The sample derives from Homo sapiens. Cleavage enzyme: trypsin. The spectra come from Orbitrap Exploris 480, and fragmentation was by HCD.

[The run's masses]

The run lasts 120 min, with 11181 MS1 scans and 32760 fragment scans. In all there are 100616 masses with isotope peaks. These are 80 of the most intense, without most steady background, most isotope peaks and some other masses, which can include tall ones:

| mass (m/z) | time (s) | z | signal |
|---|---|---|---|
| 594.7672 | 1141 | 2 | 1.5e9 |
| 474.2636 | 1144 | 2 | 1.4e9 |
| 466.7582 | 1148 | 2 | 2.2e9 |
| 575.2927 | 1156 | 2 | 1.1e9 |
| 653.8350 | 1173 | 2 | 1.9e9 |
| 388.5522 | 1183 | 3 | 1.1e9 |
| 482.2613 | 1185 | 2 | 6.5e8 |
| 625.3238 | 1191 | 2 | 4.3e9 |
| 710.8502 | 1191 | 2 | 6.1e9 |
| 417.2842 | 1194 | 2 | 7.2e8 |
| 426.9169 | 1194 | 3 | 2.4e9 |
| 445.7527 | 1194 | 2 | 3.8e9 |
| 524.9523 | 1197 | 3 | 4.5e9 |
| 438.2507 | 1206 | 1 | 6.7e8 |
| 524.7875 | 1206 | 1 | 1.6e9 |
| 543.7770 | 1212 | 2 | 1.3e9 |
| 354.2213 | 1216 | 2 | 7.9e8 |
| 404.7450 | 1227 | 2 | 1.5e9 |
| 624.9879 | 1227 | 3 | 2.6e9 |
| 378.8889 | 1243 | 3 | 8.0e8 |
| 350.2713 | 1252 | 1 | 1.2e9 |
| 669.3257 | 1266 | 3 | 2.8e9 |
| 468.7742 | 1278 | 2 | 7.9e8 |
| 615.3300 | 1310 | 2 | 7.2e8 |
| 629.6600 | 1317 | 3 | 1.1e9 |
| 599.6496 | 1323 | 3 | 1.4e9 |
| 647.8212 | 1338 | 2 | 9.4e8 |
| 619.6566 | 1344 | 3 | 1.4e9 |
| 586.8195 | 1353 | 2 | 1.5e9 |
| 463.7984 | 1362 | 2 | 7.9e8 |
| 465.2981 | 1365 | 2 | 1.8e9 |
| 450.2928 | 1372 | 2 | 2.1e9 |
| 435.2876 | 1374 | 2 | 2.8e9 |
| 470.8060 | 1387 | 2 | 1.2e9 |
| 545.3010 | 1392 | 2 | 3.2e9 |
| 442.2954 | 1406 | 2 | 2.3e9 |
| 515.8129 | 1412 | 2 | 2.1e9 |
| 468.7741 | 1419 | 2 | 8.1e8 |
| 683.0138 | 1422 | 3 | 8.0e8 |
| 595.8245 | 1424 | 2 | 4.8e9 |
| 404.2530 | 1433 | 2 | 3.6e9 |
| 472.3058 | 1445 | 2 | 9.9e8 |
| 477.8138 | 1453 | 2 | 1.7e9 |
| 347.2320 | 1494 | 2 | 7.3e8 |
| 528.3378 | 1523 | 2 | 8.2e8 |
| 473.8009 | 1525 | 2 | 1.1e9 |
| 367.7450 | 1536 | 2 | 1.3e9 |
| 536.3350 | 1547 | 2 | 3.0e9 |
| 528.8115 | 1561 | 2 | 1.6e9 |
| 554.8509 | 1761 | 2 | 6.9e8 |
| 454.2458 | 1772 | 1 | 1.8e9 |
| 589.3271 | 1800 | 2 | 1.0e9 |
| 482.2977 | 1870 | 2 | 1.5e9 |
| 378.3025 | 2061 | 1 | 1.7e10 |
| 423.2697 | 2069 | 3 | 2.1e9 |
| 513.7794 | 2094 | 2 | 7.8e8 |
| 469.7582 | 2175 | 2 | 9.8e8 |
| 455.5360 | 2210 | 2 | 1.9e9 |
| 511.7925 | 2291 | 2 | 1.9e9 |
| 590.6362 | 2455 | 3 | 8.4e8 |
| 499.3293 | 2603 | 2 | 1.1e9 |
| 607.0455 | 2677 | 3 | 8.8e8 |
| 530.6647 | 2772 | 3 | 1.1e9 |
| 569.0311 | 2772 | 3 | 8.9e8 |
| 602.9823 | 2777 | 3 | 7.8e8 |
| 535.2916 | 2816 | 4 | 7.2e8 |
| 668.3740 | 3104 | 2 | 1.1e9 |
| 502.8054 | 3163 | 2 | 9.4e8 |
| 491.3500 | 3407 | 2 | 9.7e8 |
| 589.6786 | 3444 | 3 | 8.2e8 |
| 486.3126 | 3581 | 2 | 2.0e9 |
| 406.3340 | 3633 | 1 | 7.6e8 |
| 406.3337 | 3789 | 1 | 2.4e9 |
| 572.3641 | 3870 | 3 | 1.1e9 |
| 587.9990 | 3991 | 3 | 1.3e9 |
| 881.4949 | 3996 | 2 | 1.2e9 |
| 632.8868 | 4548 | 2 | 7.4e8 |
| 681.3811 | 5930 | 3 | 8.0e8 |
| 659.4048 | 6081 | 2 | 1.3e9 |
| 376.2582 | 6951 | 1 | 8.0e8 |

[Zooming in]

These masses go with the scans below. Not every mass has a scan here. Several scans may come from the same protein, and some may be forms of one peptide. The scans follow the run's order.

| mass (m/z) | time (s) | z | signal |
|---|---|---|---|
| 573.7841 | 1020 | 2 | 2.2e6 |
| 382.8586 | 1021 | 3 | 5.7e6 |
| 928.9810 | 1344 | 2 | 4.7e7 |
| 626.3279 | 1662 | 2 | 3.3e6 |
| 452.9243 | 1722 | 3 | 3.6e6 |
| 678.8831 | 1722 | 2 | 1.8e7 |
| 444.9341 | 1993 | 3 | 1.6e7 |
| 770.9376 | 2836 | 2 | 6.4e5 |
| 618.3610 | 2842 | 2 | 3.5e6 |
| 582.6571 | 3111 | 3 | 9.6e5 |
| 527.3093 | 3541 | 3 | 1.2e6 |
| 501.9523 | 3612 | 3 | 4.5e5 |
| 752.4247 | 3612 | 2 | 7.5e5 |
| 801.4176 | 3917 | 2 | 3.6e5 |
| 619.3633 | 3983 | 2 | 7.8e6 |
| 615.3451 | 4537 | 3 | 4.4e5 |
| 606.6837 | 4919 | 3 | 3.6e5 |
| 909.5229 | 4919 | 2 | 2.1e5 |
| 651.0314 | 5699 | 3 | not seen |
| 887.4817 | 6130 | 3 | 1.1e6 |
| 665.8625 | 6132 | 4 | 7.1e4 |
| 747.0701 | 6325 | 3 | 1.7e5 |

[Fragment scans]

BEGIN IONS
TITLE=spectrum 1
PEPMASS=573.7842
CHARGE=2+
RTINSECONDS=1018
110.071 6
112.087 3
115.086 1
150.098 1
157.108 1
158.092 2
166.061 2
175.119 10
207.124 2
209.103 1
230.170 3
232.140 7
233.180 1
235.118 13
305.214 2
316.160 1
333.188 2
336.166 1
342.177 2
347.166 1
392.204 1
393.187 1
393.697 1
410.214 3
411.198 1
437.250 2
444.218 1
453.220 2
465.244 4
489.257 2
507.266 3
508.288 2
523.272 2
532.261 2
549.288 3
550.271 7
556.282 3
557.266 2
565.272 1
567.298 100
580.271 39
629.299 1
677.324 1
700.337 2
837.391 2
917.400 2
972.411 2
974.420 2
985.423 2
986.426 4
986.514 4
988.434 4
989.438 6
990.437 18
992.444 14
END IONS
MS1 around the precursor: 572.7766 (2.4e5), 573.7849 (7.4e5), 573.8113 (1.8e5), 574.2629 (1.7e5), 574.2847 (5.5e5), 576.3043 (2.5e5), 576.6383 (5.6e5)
Possible peptides:
- (+304.21)-C(+57.02)DPHTGR [99%]
Source protein: Laminin subunit alpha-5 (LAMA5, O15230) (or a close relative)
Fragment matches: 110.071 [Imm-H] | 112.087 [Imm-R-NH3] | 157.108 [y1-H2O+] | 158.092 [y1-NH3+] | 175.119 [y1+] | 207.124 [int. PH-CO] | 232.140 [y2+] | 235.118 [int. PH] | 305.214 [cleaved tag] | 316.160 [y3-NH3+] | 333.188 [y3+] | 336.166 [int. PHT] | 393.187 [int. PHTG] | 437.250 [a1+] | 453.220 [y4-NH3+] | 465.244 [b1+] | 549.288 [y5-H2O+] | 550.271 [y5-NH3+] | 565.272 [precursor-NH3++] | 567.298 [y5+] | 580.271 [b2+] | 677.324 [b3+]

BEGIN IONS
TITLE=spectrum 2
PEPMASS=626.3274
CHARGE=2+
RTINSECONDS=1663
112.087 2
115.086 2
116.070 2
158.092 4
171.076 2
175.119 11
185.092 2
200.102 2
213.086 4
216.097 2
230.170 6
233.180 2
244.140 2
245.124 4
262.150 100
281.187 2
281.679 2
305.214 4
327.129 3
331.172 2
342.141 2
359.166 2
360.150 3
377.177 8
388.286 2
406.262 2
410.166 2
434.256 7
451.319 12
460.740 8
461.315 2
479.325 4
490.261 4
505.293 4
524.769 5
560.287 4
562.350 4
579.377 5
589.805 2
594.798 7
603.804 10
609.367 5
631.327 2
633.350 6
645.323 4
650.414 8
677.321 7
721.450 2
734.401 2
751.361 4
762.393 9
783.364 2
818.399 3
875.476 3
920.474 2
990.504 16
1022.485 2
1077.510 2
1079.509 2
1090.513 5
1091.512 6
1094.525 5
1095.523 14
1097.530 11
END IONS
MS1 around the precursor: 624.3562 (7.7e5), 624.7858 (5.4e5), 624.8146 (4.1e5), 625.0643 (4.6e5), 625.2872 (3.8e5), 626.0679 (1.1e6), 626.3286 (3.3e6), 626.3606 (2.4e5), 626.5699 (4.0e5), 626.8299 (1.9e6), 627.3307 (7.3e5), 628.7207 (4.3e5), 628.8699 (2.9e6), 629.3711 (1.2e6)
Possible peptides:
- (+304.21)-EAQELN(+0.98)SR [99%]
Source protein: Laminin subunit alpha-5 (LAMA5, O15230)
Fragment matches: 112.087 [Imm-R-NH3] | 158.092 [y1-NH3+] | 175.119 [y1+] | 200.102 [int. AQ] | 244.140 [y2-H2O+] | 245.124 [y2-NH3+] | 262.150 [y2+] | 305.214 [cleaved tag] | 359.166 [y3-H2O+] | 360.150 [y3-NH3+] | 377.177 [y3+] | 406.262 [a1+] | 434.256 [b1+] | 490.261 [y4+] | 505.293 [b2+] | 633.350 [b3+] | 734.401 [a4+] | 762.393 [b4+] | 818.399 [y7+] | 875.476 [b5+] | 990.504 [b6+]

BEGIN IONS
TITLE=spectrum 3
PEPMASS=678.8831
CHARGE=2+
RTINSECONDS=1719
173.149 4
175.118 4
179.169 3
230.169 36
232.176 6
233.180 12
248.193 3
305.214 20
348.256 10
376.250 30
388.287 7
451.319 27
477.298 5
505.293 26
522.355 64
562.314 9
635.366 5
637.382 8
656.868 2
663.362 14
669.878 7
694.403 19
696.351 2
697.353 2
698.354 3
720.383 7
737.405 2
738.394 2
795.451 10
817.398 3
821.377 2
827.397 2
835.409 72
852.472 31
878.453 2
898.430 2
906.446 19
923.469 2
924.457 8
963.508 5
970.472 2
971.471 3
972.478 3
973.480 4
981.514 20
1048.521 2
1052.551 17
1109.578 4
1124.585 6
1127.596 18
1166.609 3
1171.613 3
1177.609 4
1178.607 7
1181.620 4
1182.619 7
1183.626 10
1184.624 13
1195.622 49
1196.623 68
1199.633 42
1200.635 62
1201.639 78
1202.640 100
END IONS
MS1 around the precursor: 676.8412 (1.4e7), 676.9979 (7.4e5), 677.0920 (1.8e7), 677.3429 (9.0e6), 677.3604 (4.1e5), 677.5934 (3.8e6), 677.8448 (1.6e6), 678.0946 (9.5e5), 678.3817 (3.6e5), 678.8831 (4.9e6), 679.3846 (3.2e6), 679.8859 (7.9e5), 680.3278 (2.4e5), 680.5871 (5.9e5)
Possible peptides:
- (+304.21)-AEGTGDAK(+304.21) [99%]
Source protein: High mobility group nucleosome-binding domain-containing protein 4 (HMGN4, O00479)
Fragment matches: 305.214 [cleaved tag] | 348.256 [a1+] | 376.250 [b1+] | 451.319 [y1+] | 477.298 [a2+] | 505.293 [b2+] | 522.355 [y2+] | 562.314 [b3+] | 635.366 [a4+] | 637.382 [y3+] | 663.362 [b4+] | 669.878 [precursor-H2O++] | 694.403 [y4+] | 720.383 [b5+] | 795.451 [y5+] | 817.398 [b6-H2O+] | 835.409 [b6+] | 852.472 [y6+] | 878.453 [a7+] | 906.446 [b7+] | 963.508 [y7-H2O+] | 981.514 [y7+]

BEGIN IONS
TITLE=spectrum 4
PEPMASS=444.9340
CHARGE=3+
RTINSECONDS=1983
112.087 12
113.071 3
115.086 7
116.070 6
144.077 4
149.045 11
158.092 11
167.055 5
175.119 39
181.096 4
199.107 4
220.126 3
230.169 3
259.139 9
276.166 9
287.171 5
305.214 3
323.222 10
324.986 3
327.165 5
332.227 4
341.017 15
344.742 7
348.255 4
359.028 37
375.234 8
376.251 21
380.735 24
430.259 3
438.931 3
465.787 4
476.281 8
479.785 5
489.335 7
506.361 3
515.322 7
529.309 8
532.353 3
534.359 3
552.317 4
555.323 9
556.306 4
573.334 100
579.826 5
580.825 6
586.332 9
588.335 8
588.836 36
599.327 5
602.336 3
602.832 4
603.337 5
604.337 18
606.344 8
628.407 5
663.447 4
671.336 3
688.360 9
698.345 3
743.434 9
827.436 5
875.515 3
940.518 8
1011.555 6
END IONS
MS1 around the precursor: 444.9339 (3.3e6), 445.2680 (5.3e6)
Possible peptides:
- (+304.21)-ALRDPTVTR [99%]
Source protein: Laminin subunit alpha-5 (LAMA5, O15230)
Fragment matches: 112.087 [Imm-R-NH3] | 158.092 [y1-NH3+] | 175.119 [y1+] | 181.096 [int. PT-H2O] | 199.107 [int. PT] | 259.139 [y2-NH3+] | 276.166 [y2+] | 287.171 [y5++] | 305.214 [cleaved tag] | 323.222 [b3++] | 348.255 [a1+] | 375.234 [y3+] | 376.251 [b1+] | 380.735 [b4++] | 438.931 [precursor-H2O+++] | 476.281 [y4+] | 479.785 [b6++] | 489.335 [b2+] | 555.323 [y5-H2O+] | 556.306 [y5-NH3+] | 573.334 [y5+] | 628.407 [b3-NH3+] | 671.336 [y6-NH3+] | 688.360 [y6+] | 743.434 [b4-NH3+] | 827.436 [y7-NH3+] | 940.518 [y8-NH3+]

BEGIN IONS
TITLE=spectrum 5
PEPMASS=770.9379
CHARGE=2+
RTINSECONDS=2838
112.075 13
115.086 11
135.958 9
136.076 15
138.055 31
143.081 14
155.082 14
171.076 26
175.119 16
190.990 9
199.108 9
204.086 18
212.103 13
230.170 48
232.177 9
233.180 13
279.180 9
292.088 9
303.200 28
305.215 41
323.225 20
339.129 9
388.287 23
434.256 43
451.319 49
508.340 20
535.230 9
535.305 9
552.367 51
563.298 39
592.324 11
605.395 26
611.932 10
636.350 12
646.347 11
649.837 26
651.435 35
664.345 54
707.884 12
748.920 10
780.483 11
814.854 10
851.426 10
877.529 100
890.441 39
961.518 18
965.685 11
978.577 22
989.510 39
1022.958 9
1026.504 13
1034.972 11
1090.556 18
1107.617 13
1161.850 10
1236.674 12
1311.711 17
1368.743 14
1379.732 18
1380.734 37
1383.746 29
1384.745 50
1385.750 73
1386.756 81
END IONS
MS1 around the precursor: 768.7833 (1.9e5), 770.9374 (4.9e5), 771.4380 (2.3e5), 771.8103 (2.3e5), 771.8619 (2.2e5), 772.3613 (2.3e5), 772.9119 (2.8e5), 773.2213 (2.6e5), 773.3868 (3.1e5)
Possible peptides:
- (+304.21)-EETPEVTK(+304.21) [99%]
Source protein: Microtubule-associated protein 1B (MAP1B, P46821)
Fragment matches: 305.215 [cleaved tag] | 434.256 [b1+] | 451.319 [y1+] | 535.305 [a2+] | 552.367 [y2+] | 563.298 [b2+] | 636.350 [a3+] | 651.435 [y3+] | 664.345 [b3+] | 780.483 [y4+] | 877.529 [y5+] | 890.441 [b5+] | 961.518 [a6+] | 978.577 [y6+] | 989.510 [b6+] | 1090.556 [b7+] | 1107.617 [y7+]

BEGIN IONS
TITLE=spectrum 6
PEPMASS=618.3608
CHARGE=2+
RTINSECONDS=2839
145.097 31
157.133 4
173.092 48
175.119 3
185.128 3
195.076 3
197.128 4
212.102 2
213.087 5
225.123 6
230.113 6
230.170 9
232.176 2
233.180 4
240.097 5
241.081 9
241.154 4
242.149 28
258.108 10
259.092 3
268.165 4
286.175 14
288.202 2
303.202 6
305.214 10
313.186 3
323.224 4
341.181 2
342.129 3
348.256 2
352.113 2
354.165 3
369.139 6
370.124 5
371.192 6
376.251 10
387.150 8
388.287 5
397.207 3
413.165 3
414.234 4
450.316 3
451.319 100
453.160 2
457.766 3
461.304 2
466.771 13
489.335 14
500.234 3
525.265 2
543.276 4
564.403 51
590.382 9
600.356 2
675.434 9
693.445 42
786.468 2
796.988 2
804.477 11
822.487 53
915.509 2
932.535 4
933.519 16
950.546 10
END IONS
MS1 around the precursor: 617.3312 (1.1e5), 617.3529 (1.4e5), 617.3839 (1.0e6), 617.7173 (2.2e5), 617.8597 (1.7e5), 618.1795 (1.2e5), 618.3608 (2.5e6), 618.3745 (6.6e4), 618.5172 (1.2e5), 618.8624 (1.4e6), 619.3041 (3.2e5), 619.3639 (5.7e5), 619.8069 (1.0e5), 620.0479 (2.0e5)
Possible peptides:
- TALQEEIK(+304.21) [99%]
Source protein: Ras GTPase-activating-like protein IQGAP1 (IQGAP1, P46940) (or a close relative)
Fragment matches: 145.097 [a2+] | 157.133 [int. AL-CO] | 173.092 [b2+] | 185.128 [int. AL] | 230.113 [int. QE-CO] | 240.097 [int. QE-H2O] | 241.081 [int. EE-H2O] | 242.149 [int. LQ] | 258.108 [int. QE] | 259.092 [int. EE] | 268.165 [b3-H2O+] | 286.175 [b3+] | 305.214 [cleaved tag] | 313.186 [int. ALQ] | 369.139 [int. QEE-H2O] | 371.192 [int. LQE] | 387.150 [int. QEE] | 397.207 [b4-NH3+] | 414.234 [b4+] | 451.319 [y1+] | 466.771 [y5-H2O++] | 500.234 [int. LQEE] | 525.265 [b5-H2O+] | 543.276 [b5+] | 564.403 [y2+] | 675.434 [y3-H2O+] | 693.445 [y3+] | 804.477 [y4-H2O+] | 822.487 [y4+] | 932.535 [y5-H2O+] | 933.519 [y5-NH3+] | 950.546 [y5+]

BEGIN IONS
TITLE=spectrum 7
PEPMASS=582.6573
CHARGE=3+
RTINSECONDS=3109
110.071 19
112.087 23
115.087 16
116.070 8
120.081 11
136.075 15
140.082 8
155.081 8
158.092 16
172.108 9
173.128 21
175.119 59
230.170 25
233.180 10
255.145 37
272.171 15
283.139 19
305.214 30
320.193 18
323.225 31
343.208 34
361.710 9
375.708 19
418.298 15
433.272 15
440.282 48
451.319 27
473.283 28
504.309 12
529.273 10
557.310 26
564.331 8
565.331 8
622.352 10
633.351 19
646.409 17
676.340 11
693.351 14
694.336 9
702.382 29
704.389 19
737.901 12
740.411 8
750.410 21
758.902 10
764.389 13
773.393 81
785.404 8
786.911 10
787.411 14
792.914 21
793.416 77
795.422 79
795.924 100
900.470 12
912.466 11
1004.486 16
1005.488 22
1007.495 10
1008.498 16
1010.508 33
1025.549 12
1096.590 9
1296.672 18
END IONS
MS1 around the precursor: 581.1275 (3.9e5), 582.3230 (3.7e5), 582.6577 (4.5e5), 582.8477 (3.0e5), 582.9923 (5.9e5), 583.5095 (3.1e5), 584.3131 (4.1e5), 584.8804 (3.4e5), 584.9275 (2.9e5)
Possible peptides:
- (+304.21)-QAEALRPFGEAPR [99%]
Source protein: Glypican-1 (GPC1, P35052)
Fragment matches: 112.087 [Imm-R-NH3] | 120.081 [Imm-F] | 158.092 [y1-NH3+] | 172.108 [y3++] | 175.119 [y1+] | 255.145 [y2-NH3+] | 272.171 [y2+] | 305.214 [cleaved tag] | 343.208 [y3+] | 433.272 [b1+] | 504.309 [b2+] | 529.273 [y5+] | 557.310 [y10++] | 633.351 [b3+] | 676.340 [y6+] | 702.382 [b10++] | 704.389 [b4+] | 737.901 [b11++] | 773.393 [y7+] | 912.466 [y8-NH3+] | 1025.549 [y9-NH3+] | 1096.590 [y10-NH3+] | 1296.672 [y12-NH3+]

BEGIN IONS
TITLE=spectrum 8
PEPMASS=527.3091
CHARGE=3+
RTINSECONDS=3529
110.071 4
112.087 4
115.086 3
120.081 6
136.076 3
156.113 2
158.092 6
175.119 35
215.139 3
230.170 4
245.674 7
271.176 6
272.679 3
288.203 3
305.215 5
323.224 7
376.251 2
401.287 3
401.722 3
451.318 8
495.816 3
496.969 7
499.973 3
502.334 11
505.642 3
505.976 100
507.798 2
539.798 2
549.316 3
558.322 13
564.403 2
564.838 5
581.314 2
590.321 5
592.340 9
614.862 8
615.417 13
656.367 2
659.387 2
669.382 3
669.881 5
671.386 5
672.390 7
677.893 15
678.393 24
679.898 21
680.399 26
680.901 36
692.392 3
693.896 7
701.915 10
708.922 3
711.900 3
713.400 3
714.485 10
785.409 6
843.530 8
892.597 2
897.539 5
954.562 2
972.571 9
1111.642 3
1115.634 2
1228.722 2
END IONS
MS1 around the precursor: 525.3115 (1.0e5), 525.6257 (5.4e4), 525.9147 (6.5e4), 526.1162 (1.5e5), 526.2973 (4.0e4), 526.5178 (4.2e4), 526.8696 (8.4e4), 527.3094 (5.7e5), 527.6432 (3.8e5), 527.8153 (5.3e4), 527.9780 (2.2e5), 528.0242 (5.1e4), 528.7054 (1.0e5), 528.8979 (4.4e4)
Possible peptides:
- (+304.21)-M(+15.99)REEVITLIR [99%]
Source protein: Ras GTPase-activating-like protein IQGAP1 (IQGAP1, P46940)
Fragment matches: 112.087 [Imm-R-NH3] | 158.092 [y1-NH3+] | 175.119 [y1+] | 271.176 [y2-NH3+] | 288.203 [y2+] | 305.215 [cleaved tag] | 401.287 [y3+] | 502.334 [y4+] | 505.976 [precursor-CH4SO+++] | 539.798 [b6++] | 564.838 [y9++] | 581.314 [b7-H2O++] | 590.321 [b7++] | 615.417 [y5+] | 714.485 [y6+] | 843.530 [y7+] | 954.562 [y8-H2O+] | 972.571 [y8+] | 1111.642 [y9-NH3+] | 1115.634 [b7-CH4SO+] | 1228.722 [b8-CH4SO+]

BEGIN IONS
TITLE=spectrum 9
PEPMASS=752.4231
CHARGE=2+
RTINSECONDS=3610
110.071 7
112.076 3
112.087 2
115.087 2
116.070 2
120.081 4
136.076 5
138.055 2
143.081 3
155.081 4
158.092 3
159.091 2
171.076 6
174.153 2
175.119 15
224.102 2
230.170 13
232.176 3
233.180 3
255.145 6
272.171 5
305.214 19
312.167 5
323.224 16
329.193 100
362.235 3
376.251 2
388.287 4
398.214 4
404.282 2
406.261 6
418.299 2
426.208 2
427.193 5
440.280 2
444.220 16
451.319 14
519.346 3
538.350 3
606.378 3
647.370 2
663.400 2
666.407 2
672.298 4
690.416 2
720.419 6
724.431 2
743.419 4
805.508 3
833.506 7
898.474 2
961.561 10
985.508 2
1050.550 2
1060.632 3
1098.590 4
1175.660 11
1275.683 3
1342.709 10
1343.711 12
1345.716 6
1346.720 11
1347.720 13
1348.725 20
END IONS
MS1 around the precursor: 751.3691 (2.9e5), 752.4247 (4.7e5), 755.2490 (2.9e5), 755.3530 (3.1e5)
Possible peptides:
- (+304.21)-TLSGGIQVN(+0.98)GPR [99%]
Source protein: Guanylate-binding protein 1 (GBP1, P32455)
Fragment matches: 112.087 [Imm-R-NH3] | 155.081 [int. GP] | 158.092 [y1-NH3+] | 175.119 [y1+] | 255.145 [y2-NH3+] | 272.171 [y2+] | 305.214 [cleaved tag] | 312.167 [y3-NH3+] | 329.193 [y3+] | 406.261 [b1+] | 426.208 [y4-H2O+] | 427.193 [y4-NH3+] | 444.220 [y4+] | 519.346 [b2+] | 606.378 [b3+] | 663.400 [b4+] | 720.419 [b5+] | 743.419 [precursor-H2O++] | 805.508 [a6+] | 833.506 [b6+] | 898.474 [y9+] | 961.561 [b7+] | 985.508 [y10+] | 1060.632 [b8+] | 1098.590 [y11+] | 1175.660 [b9+]

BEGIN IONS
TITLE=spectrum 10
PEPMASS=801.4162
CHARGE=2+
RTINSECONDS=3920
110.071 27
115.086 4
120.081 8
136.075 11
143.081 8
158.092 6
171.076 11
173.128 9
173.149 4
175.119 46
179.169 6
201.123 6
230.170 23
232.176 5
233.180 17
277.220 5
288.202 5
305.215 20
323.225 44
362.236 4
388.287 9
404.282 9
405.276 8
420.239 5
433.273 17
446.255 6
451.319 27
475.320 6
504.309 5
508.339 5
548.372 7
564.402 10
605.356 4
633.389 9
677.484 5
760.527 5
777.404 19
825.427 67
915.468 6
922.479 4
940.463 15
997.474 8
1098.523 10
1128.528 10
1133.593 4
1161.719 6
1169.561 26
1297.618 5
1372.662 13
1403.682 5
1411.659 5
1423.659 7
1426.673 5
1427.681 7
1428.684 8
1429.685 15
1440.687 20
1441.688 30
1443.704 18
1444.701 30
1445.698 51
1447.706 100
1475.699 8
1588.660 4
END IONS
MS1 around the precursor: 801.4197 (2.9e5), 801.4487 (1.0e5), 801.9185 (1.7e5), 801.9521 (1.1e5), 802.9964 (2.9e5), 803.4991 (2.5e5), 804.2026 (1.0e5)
Possible peptides:
- (+304.21)-QATGDYMGVSLR [99%]
Source protein: Laminin subunit alpha-5 (LAMA5, O15230)
Fragment matches: 136.075 [Imm-Y] | 158.092 [y1-NH3+] | 175.119 [y1+] | 288.202 [y2+] | 305.215 [cleaved tag] | 405.276 [a1+] | 433.273 [b1+] | 504.309 [b2+] | 605.356 [b3+] | 777.404 [b5+] | 825.427 [y7+] | 940.463 [b6+] | 997.474 [y9+] | 1098.523 [y10+] | 1128.528 [b8+] | 1169.561 [y11+]

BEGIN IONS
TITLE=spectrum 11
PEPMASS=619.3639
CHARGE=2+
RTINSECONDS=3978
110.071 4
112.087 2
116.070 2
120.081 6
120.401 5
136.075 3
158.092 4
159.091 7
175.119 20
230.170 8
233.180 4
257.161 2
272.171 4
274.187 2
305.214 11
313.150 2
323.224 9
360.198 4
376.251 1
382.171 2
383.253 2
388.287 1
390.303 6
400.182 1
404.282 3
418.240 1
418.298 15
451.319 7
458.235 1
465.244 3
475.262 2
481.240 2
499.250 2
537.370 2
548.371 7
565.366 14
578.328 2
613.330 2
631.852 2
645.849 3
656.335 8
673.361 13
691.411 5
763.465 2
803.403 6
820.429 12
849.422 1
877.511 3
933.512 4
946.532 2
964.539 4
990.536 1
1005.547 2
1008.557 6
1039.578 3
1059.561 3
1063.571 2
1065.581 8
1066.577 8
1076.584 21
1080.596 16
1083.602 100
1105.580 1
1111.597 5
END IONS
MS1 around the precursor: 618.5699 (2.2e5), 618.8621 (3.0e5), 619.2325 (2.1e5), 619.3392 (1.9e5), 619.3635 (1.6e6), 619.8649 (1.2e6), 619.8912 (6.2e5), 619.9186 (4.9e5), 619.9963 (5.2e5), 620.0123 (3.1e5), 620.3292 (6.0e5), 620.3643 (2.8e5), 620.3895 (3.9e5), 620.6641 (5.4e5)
Possible peptides:
- (+304.21)-LFPTGGSVR [99%]
Source protein: Laminin subunit alpha-5 (LAMA5, O15230)
Fragment matches: 112.087 [Imm-R-NH3] | 120.081 [Imm-F] | 158.092 [y1-NH3+] | 175.119 [y1+] | 257.161 [y2-NH3+] | 274.187 [y2+] | 305.214 [cleaved tag] | 313.150 [int. PTGG] | 390.303 [a1+] | 400.182 [int. PTGGS] | 418.240 [y4+] | 418.298 [b1+] | 458.235 [y5-NH3+] | 475.262 [y5+] | 499.250 [int. PTGGSV] | 537.370 [a2+] | 565.366 [b2+] | 656.335 [y7-NH3+] | 673.361 [y7+] | 763.465 [b4+] | 803.403 [y8-NH3+] | 820.429 [y8+] | 877.511 [b6+] | 946.532 [b7-H2O+] | 964.539 [b7+]

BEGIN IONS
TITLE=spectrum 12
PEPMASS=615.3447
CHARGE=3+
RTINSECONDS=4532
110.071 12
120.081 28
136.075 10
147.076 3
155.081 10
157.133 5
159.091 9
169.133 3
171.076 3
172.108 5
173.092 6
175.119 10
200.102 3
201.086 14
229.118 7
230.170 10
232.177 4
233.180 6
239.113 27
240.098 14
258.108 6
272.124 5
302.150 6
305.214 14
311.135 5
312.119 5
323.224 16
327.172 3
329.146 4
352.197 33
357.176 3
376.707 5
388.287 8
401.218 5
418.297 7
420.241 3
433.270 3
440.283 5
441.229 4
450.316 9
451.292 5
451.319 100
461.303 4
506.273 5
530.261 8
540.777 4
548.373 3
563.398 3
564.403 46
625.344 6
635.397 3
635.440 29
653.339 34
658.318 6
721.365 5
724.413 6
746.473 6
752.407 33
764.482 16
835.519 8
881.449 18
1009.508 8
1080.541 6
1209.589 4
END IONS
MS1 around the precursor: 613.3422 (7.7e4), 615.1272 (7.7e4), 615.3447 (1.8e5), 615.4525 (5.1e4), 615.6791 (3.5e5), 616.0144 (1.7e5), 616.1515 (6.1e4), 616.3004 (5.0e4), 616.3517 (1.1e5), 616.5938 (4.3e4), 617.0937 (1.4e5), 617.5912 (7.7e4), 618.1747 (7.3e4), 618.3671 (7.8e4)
Possible peptides:
- THLPGFVEQAEALK(+304.21) [99%]
Source protein: Peroxiredoxin-5, mitochondrial (PRDX5, P30044)
Fragment matches: 110.071 [Imm-H] | 120.081 [Imm-F] | 155.081 [int. PG] | 172.108 [int. QA-CO] | 173.092 [int. AE-CO] | 200.102 [int. QA] | 201.086 [int. AE] | 229.118 [int. VE] | 239.113 [b2+] | 240.098 [int. EQ-H2O] | 258.108 [int. EQ] | 272.124 [int. AEA] | 302.150 [int. PGF] | 305.214 [cleaved tag] | 311.135 [int. EQA-H2O] | 327.172 [b6++] | 329.146 [int. EQA] | 352.197 [b3+] | 357.176 [int. VEQ] | 376.707 [b7++] | 401.218 [int. PGFV] | 441.229 [b8++] | 451.319 [y1+] | 506.273 [b5+] | 530.261 [int. PGFVE] | 540.777 [b10++] | 564.403 [y2+] | 625.344 [a6+] | 635.440 [y3+] | 653.339 [b6+] | 658.318 [int. PGFVEQ] | 724.413 [a7+] | 746.473 [y4-H2O+] | 752.407 [b7+] | 764.482 [y4+] | 835.519 [y5+] | 881.449 [b8+] | 1009.508 [b9+] | 1080.541 [b10+] | 1209.589 [b11+]

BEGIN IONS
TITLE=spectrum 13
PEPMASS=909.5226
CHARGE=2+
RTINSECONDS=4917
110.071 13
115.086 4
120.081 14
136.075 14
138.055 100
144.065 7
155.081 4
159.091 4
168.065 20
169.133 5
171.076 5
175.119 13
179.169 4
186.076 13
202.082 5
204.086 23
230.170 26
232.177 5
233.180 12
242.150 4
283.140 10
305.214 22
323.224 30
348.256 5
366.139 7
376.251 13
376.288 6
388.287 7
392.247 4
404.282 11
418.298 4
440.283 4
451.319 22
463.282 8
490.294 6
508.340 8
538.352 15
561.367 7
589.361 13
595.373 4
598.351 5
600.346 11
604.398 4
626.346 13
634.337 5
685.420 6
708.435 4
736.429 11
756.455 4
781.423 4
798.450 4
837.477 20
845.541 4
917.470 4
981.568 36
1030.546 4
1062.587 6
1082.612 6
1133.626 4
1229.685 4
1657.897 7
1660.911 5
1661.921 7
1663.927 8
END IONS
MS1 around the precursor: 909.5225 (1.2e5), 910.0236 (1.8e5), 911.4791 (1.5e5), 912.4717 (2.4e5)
Possible peptides:
- (+304.21)-AGGVFTPGAAFSK(+304.21) [99%]
Source protein: Saccharopine dehydrogenase-like oxidoreductase (SCCPDH, Q8NBX0)
Fragment matches: 120.081 [Imm-F] | 305.214 [cleaved tag] | 348.256 [a1+] | 376.251 [b1+] | 451.319 [y1+] | 490.294 [b3+] | 538.352 [y2+] | 561.367 [a4+] | 589.361 [b4+] | 685.420 [y3+] | 708.435 [a5+] | 736.429 [b5+] | 756.455 [y4+] | 837.477 [b6+] | 981.568 [y7+] | 1062.587 [b9+] | 1082.612 [y8+] | 1133.626 [b10+] | 1229.685 [y9+]

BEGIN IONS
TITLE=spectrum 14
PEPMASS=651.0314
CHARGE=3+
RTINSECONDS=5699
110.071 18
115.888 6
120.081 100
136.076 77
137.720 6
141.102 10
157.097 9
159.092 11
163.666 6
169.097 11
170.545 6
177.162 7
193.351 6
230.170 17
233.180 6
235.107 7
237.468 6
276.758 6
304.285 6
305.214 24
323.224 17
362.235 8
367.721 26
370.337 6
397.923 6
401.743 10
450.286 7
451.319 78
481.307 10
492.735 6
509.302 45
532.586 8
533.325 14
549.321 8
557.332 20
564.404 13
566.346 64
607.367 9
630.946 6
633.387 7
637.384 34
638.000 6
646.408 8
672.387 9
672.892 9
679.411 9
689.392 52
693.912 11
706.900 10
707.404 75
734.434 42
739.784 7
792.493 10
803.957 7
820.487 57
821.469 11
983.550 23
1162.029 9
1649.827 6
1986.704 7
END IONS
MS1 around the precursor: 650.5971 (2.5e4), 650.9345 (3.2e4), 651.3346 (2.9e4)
Possible peptides:
- (+304.21)-GFPTIYFSPAN(+0.98)K(+304.21) [99%]
Source protein: Protein disulfide-isomerase A3 (PDIA3, P30101)
Fragment matches: 120.081 [Imm-F] | 136.076 [Imm-Y] | 141.102 [int. PA-CO] | 169.097 [int. PA] | 235.107 [int. FS] | 305.214 [cleaved tag] | 362.235 [b1+] | 367.721 [y4++] | 451.319 [y1+] | 481.307 [a2+] | 509.302 [b2+] | 549.321 [y2-NH3+] | 566.346 [y2+] | 637.384 [y3+] | 679.411 [a4+] | 689.392 [b4-H2O+] | 707.404 [b4+] | 734.434 [y4+] | 792.493 [a5+] | 820.487 [b5+] | 821.469 [y5+] | 983.550 [b6+]

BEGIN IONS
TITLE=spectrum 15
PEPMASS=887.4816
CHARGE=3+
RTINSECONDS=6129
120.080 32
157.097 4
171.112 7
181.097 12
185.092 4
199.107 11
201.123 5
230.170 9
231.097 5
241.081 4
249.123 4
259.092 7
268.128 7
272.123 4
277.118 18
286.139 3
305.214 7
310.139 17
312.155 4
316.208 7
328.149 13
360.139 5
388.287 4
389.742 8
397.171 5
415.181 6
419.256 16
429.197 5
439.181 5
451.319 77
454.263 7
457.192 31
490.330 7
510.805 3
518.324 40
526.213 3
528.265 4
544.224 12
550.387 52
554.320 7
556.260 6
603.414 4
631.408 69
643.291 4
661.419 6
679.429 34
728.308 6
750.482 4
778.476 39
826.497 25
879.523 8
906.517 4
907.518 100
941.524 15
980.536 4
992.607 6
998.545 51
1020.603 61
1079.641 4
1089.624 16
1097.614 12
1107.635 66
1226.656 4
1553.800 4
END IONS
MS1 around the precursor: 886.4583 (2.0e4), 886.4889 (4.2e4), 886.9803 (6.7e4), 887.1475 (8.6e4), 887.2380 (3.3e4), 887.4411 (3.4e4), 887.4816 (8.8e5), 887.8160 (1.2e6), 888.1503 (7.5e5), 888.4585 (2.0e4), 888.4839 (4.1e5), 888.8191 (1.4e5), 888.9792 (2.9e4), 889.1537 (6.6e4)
Possible peptides:
- (+304.21)-NVIFEISPTEEVGDFEVK(+304.21) [99%]
Source protein: Ras GTPase-activating-like protein IQGAP1 (IQGAP1, P46940)
Fragment matches: 120.080 [Imm-F] | 157.097 [int. VG] | 171.112 [int. PT-CO] | 181.097 [int. PT-H2O] | 185.092 [int. SP] | 199.107 [int. PT] | 201.123 [int. IS] | 231.097 [int. TE] | 241.081 [int. EE-H2O] | 249.123 [int. FE-CO] | 259.092 [int. EE] | 268.128 [int. SPT-H2O] | 272.123 [int. VGD] | 277.118 [int. FE] | 286.139 [int. SPT] | 305.214 [cleaved tag] | 310.139 [int. PTE-H2O] | 328.149 [int. PTE] | 360.139 [int. TEE] | 415.181 [int. SPTE] | 419.256 [b1+] | 451.319 [y1+] | 457.192 [int. PTEE] | 490.330 [a2+] | 518.324 [b2+] | 550.387 [y2+] | 556.260 [int. PTEEV] | 603.414 [a3+] | 631.408 [b3+] | 661.419 [y3-H2O+] | 679.429 [y3+] | 750.482 [a4+] | 778.476 [b4+] | 826.497 [y4+] | 879.523 [a5+] | 907.518 [b5+] | 941.524 [y5+] | 980.536 [y6-H2O+] | 992.607 [a6+] | 998.545 [y6+] | 1020.603 [b6+] | 1079.641 [a7+] | 1089.624 [b7-H2O+] | 1097.614 [y7+] | 1107.635 [b7+] | 1226.656 [y8+] | 1553.800 [y11+]

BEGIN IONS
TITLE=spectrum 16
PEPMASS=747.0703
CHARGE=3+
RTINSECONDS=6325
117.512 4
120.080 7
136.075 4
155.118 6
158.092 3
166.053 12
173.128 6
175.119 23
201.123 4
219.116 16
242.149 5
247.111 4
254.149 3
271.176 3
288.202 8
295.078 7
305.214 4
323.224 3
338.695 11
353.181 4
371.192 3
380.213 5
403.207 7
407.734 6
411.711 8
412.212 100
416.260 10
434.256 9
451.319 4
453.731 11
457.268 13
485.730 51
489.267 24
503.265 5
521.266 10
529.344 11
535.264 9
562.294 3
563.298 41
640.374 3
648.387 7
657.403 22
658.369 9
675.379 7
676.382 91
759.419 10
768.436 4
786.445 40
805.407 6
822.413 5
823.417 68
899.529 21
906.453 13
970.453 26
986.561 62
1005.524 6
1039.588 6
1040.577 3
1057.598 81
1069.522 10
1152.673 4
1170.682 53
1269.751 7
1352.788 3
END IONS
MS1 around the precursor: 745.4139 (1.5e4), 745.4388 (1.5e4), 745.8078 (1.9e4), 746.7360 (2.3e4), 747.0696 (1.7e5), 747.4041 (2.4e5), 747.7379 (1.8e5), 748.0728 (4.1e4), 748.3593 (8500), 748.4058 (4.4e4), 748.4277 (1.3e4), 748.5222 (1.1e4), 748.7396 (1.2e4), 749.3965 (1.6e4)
Possible peptides:
- (+304.21)-EELM(+15.99)M(+15.99)VLASLEQLQIR [99%]
Source protein: Laminin subunit alpha-5 (LAMA5, O15230)
Fragment matches: 158.092 [y1-NH3+] | 173.128 [int. SL-CO] | 175.119 [y1+] | 201.123 [int. SL] | 219.116 [int. M(+15.99)V-CO] | 242.149 [int. QL] | 247.111 [int. M(+15.99)V] | 271.176 [y2-NH3+] | 288.202 [y2+] | 295.078 [int. M(+15.99)M(+15.99)] | 305.214 [cleaved tag] | 353.181 [int. LEQ-H2O] | 371.192 [int. LEQ] | 416.260 [y3+] | 434.256 [b1+] | 529.344 [y4+] | 563.298 [b2+] | 640.374 [y5-NH3+] | 648.387 [a3+] | 657.403 [y5+] | 658.369 [b3-H2O+] | 676.382 [b3+] | 759.419 [b4-CH4SO+] | 768.436 [y6-H2O+] | 786.445 [y6+] | 805.407 [b4-H2O+] | 823.417 [b4+] | 899.529 [y7+] | 906.453 [b5-CH4SO+] | 970.453 [b5+] | 986.561 [y8+] | 1005.524 [b6-CH4SO+] | 1039.588 [y9-H2O+] | 1040.577 [y9-NH3+] | 1057.598 [y9+] | 1069.522 [b6+] | 1152.673 [y10-H2O+] | 1170.682 [y10+] | 1269.751 [y11+] | 1352.788 [y12-CH4SO+]

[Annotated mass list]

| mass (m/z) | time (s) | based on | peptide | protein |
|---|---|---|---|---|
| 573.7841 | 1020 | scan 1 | (+304.21)-C(+57.02)DPHTGR | LAMA5 (or a close relative) |
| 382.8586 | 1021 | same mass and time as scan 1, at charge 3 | (+304.21)-C(+57.02)DPHTGR | LAMA5 (or a close relative) |
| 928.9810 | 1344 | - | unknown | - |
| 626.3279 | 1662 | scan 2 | (+304.21)-EAQELN(+0.98)SR | LAMA5 |
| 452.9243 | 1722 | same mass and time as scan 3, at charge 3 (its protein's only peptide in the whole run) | (+304.21)-AEGTGDAK(+304.21) | HMGN4 (rests on one peptide) |
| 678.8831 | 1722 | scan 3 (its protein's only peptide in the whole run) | (+304.21)-AEGTGDAK(+304.21) | HMGN4 (rests on one peptide) |
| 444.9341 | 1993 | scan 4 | (+304.21)-ALRDPTVTR | LAMA5 |
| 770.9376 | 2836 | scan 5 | (+304.21)-EETPEVTK(+304.21) | MAP1B |
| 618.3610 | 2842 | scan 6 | TALQEEIK(+304.21) | IQGAP1 (or a close relative) |
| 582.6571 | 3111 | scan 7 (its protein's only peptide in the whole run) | (+304.21)-QAEALRPFGEAPR | GPC1 (rests on one peptide) |
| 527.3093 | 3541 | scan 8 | (+304.21)-M(+15.99)REEVITLIR | IQGAP1 |
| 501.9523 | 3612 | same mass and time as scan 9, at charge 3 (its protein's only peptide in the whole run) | (+304.21)-TLSGGIQVN(+0.98)GPR | GBP1 (rests on one peptide) |
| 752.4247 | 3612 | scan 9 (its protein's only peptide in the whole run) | (+304.21)-TLSGGIQVN(+0.98)GPR | GBP1 (rests on one peptide) |
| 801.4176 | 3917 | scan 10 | (+304.21)-QATGDYMGVSLR | LAMA5 |
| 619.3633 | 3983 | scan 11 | (+304.21)-LFPTGGSVR | LAMA5 |
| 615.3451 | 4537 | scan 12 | THLPGFVEQAEALK(+304.21) | PRDX5 |
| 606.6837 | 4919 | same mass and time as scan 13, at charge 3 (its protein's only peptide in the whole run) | (+304.21)-AGGVFTPGAAFSK(+304.21) | SCCPDH (rests on one peptide) |
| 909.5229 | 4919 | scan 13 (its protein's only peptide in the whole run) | (+304.21)-AGGVFTPGAAFSK(+304.21) | SCCPDH (rests on one peptide) |
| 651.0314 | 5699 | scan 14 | (+304.21)-GFPTIYFSPAN(+0.98)K(+304.21) | PDIA3 |
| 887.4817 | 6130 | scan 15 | (+304.21)-NVIFEISPTEEVGDFEVK(+304.21) | IQGAP1 |
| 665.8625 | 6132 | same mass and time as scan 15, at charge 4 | (+304.21)-NVIFEISPTEEVGDFEVK(+304.21) | IQGAP1 |
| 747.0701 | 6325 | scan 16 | (+304.21)-EELM(+15.99)M(+15.99)VLASLEQLQIR | LAMA5 |

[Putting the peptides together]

- Scans 1, 2, 4, 10, 11 and 16: 6 peptides of Laminin subunit alpha-5 (LAMA5, O15230). These scans cover residues 277-285, 1781-1796, 2124-2130, 2397-2404, 2789-2800 and 3080-3088 of its 3695 residues. 1 of the peptides could also come from a close relative.
- Scans 6, 8 and 15: 3 peptides of Ras GTPase-activating-like protein IQGAP1 (IQGAP1, P46940). These scans cover residues 892-901, 1028-1035 and 1587-1604 of its 1657 residues. 1 of the peptides could also come from a close relative.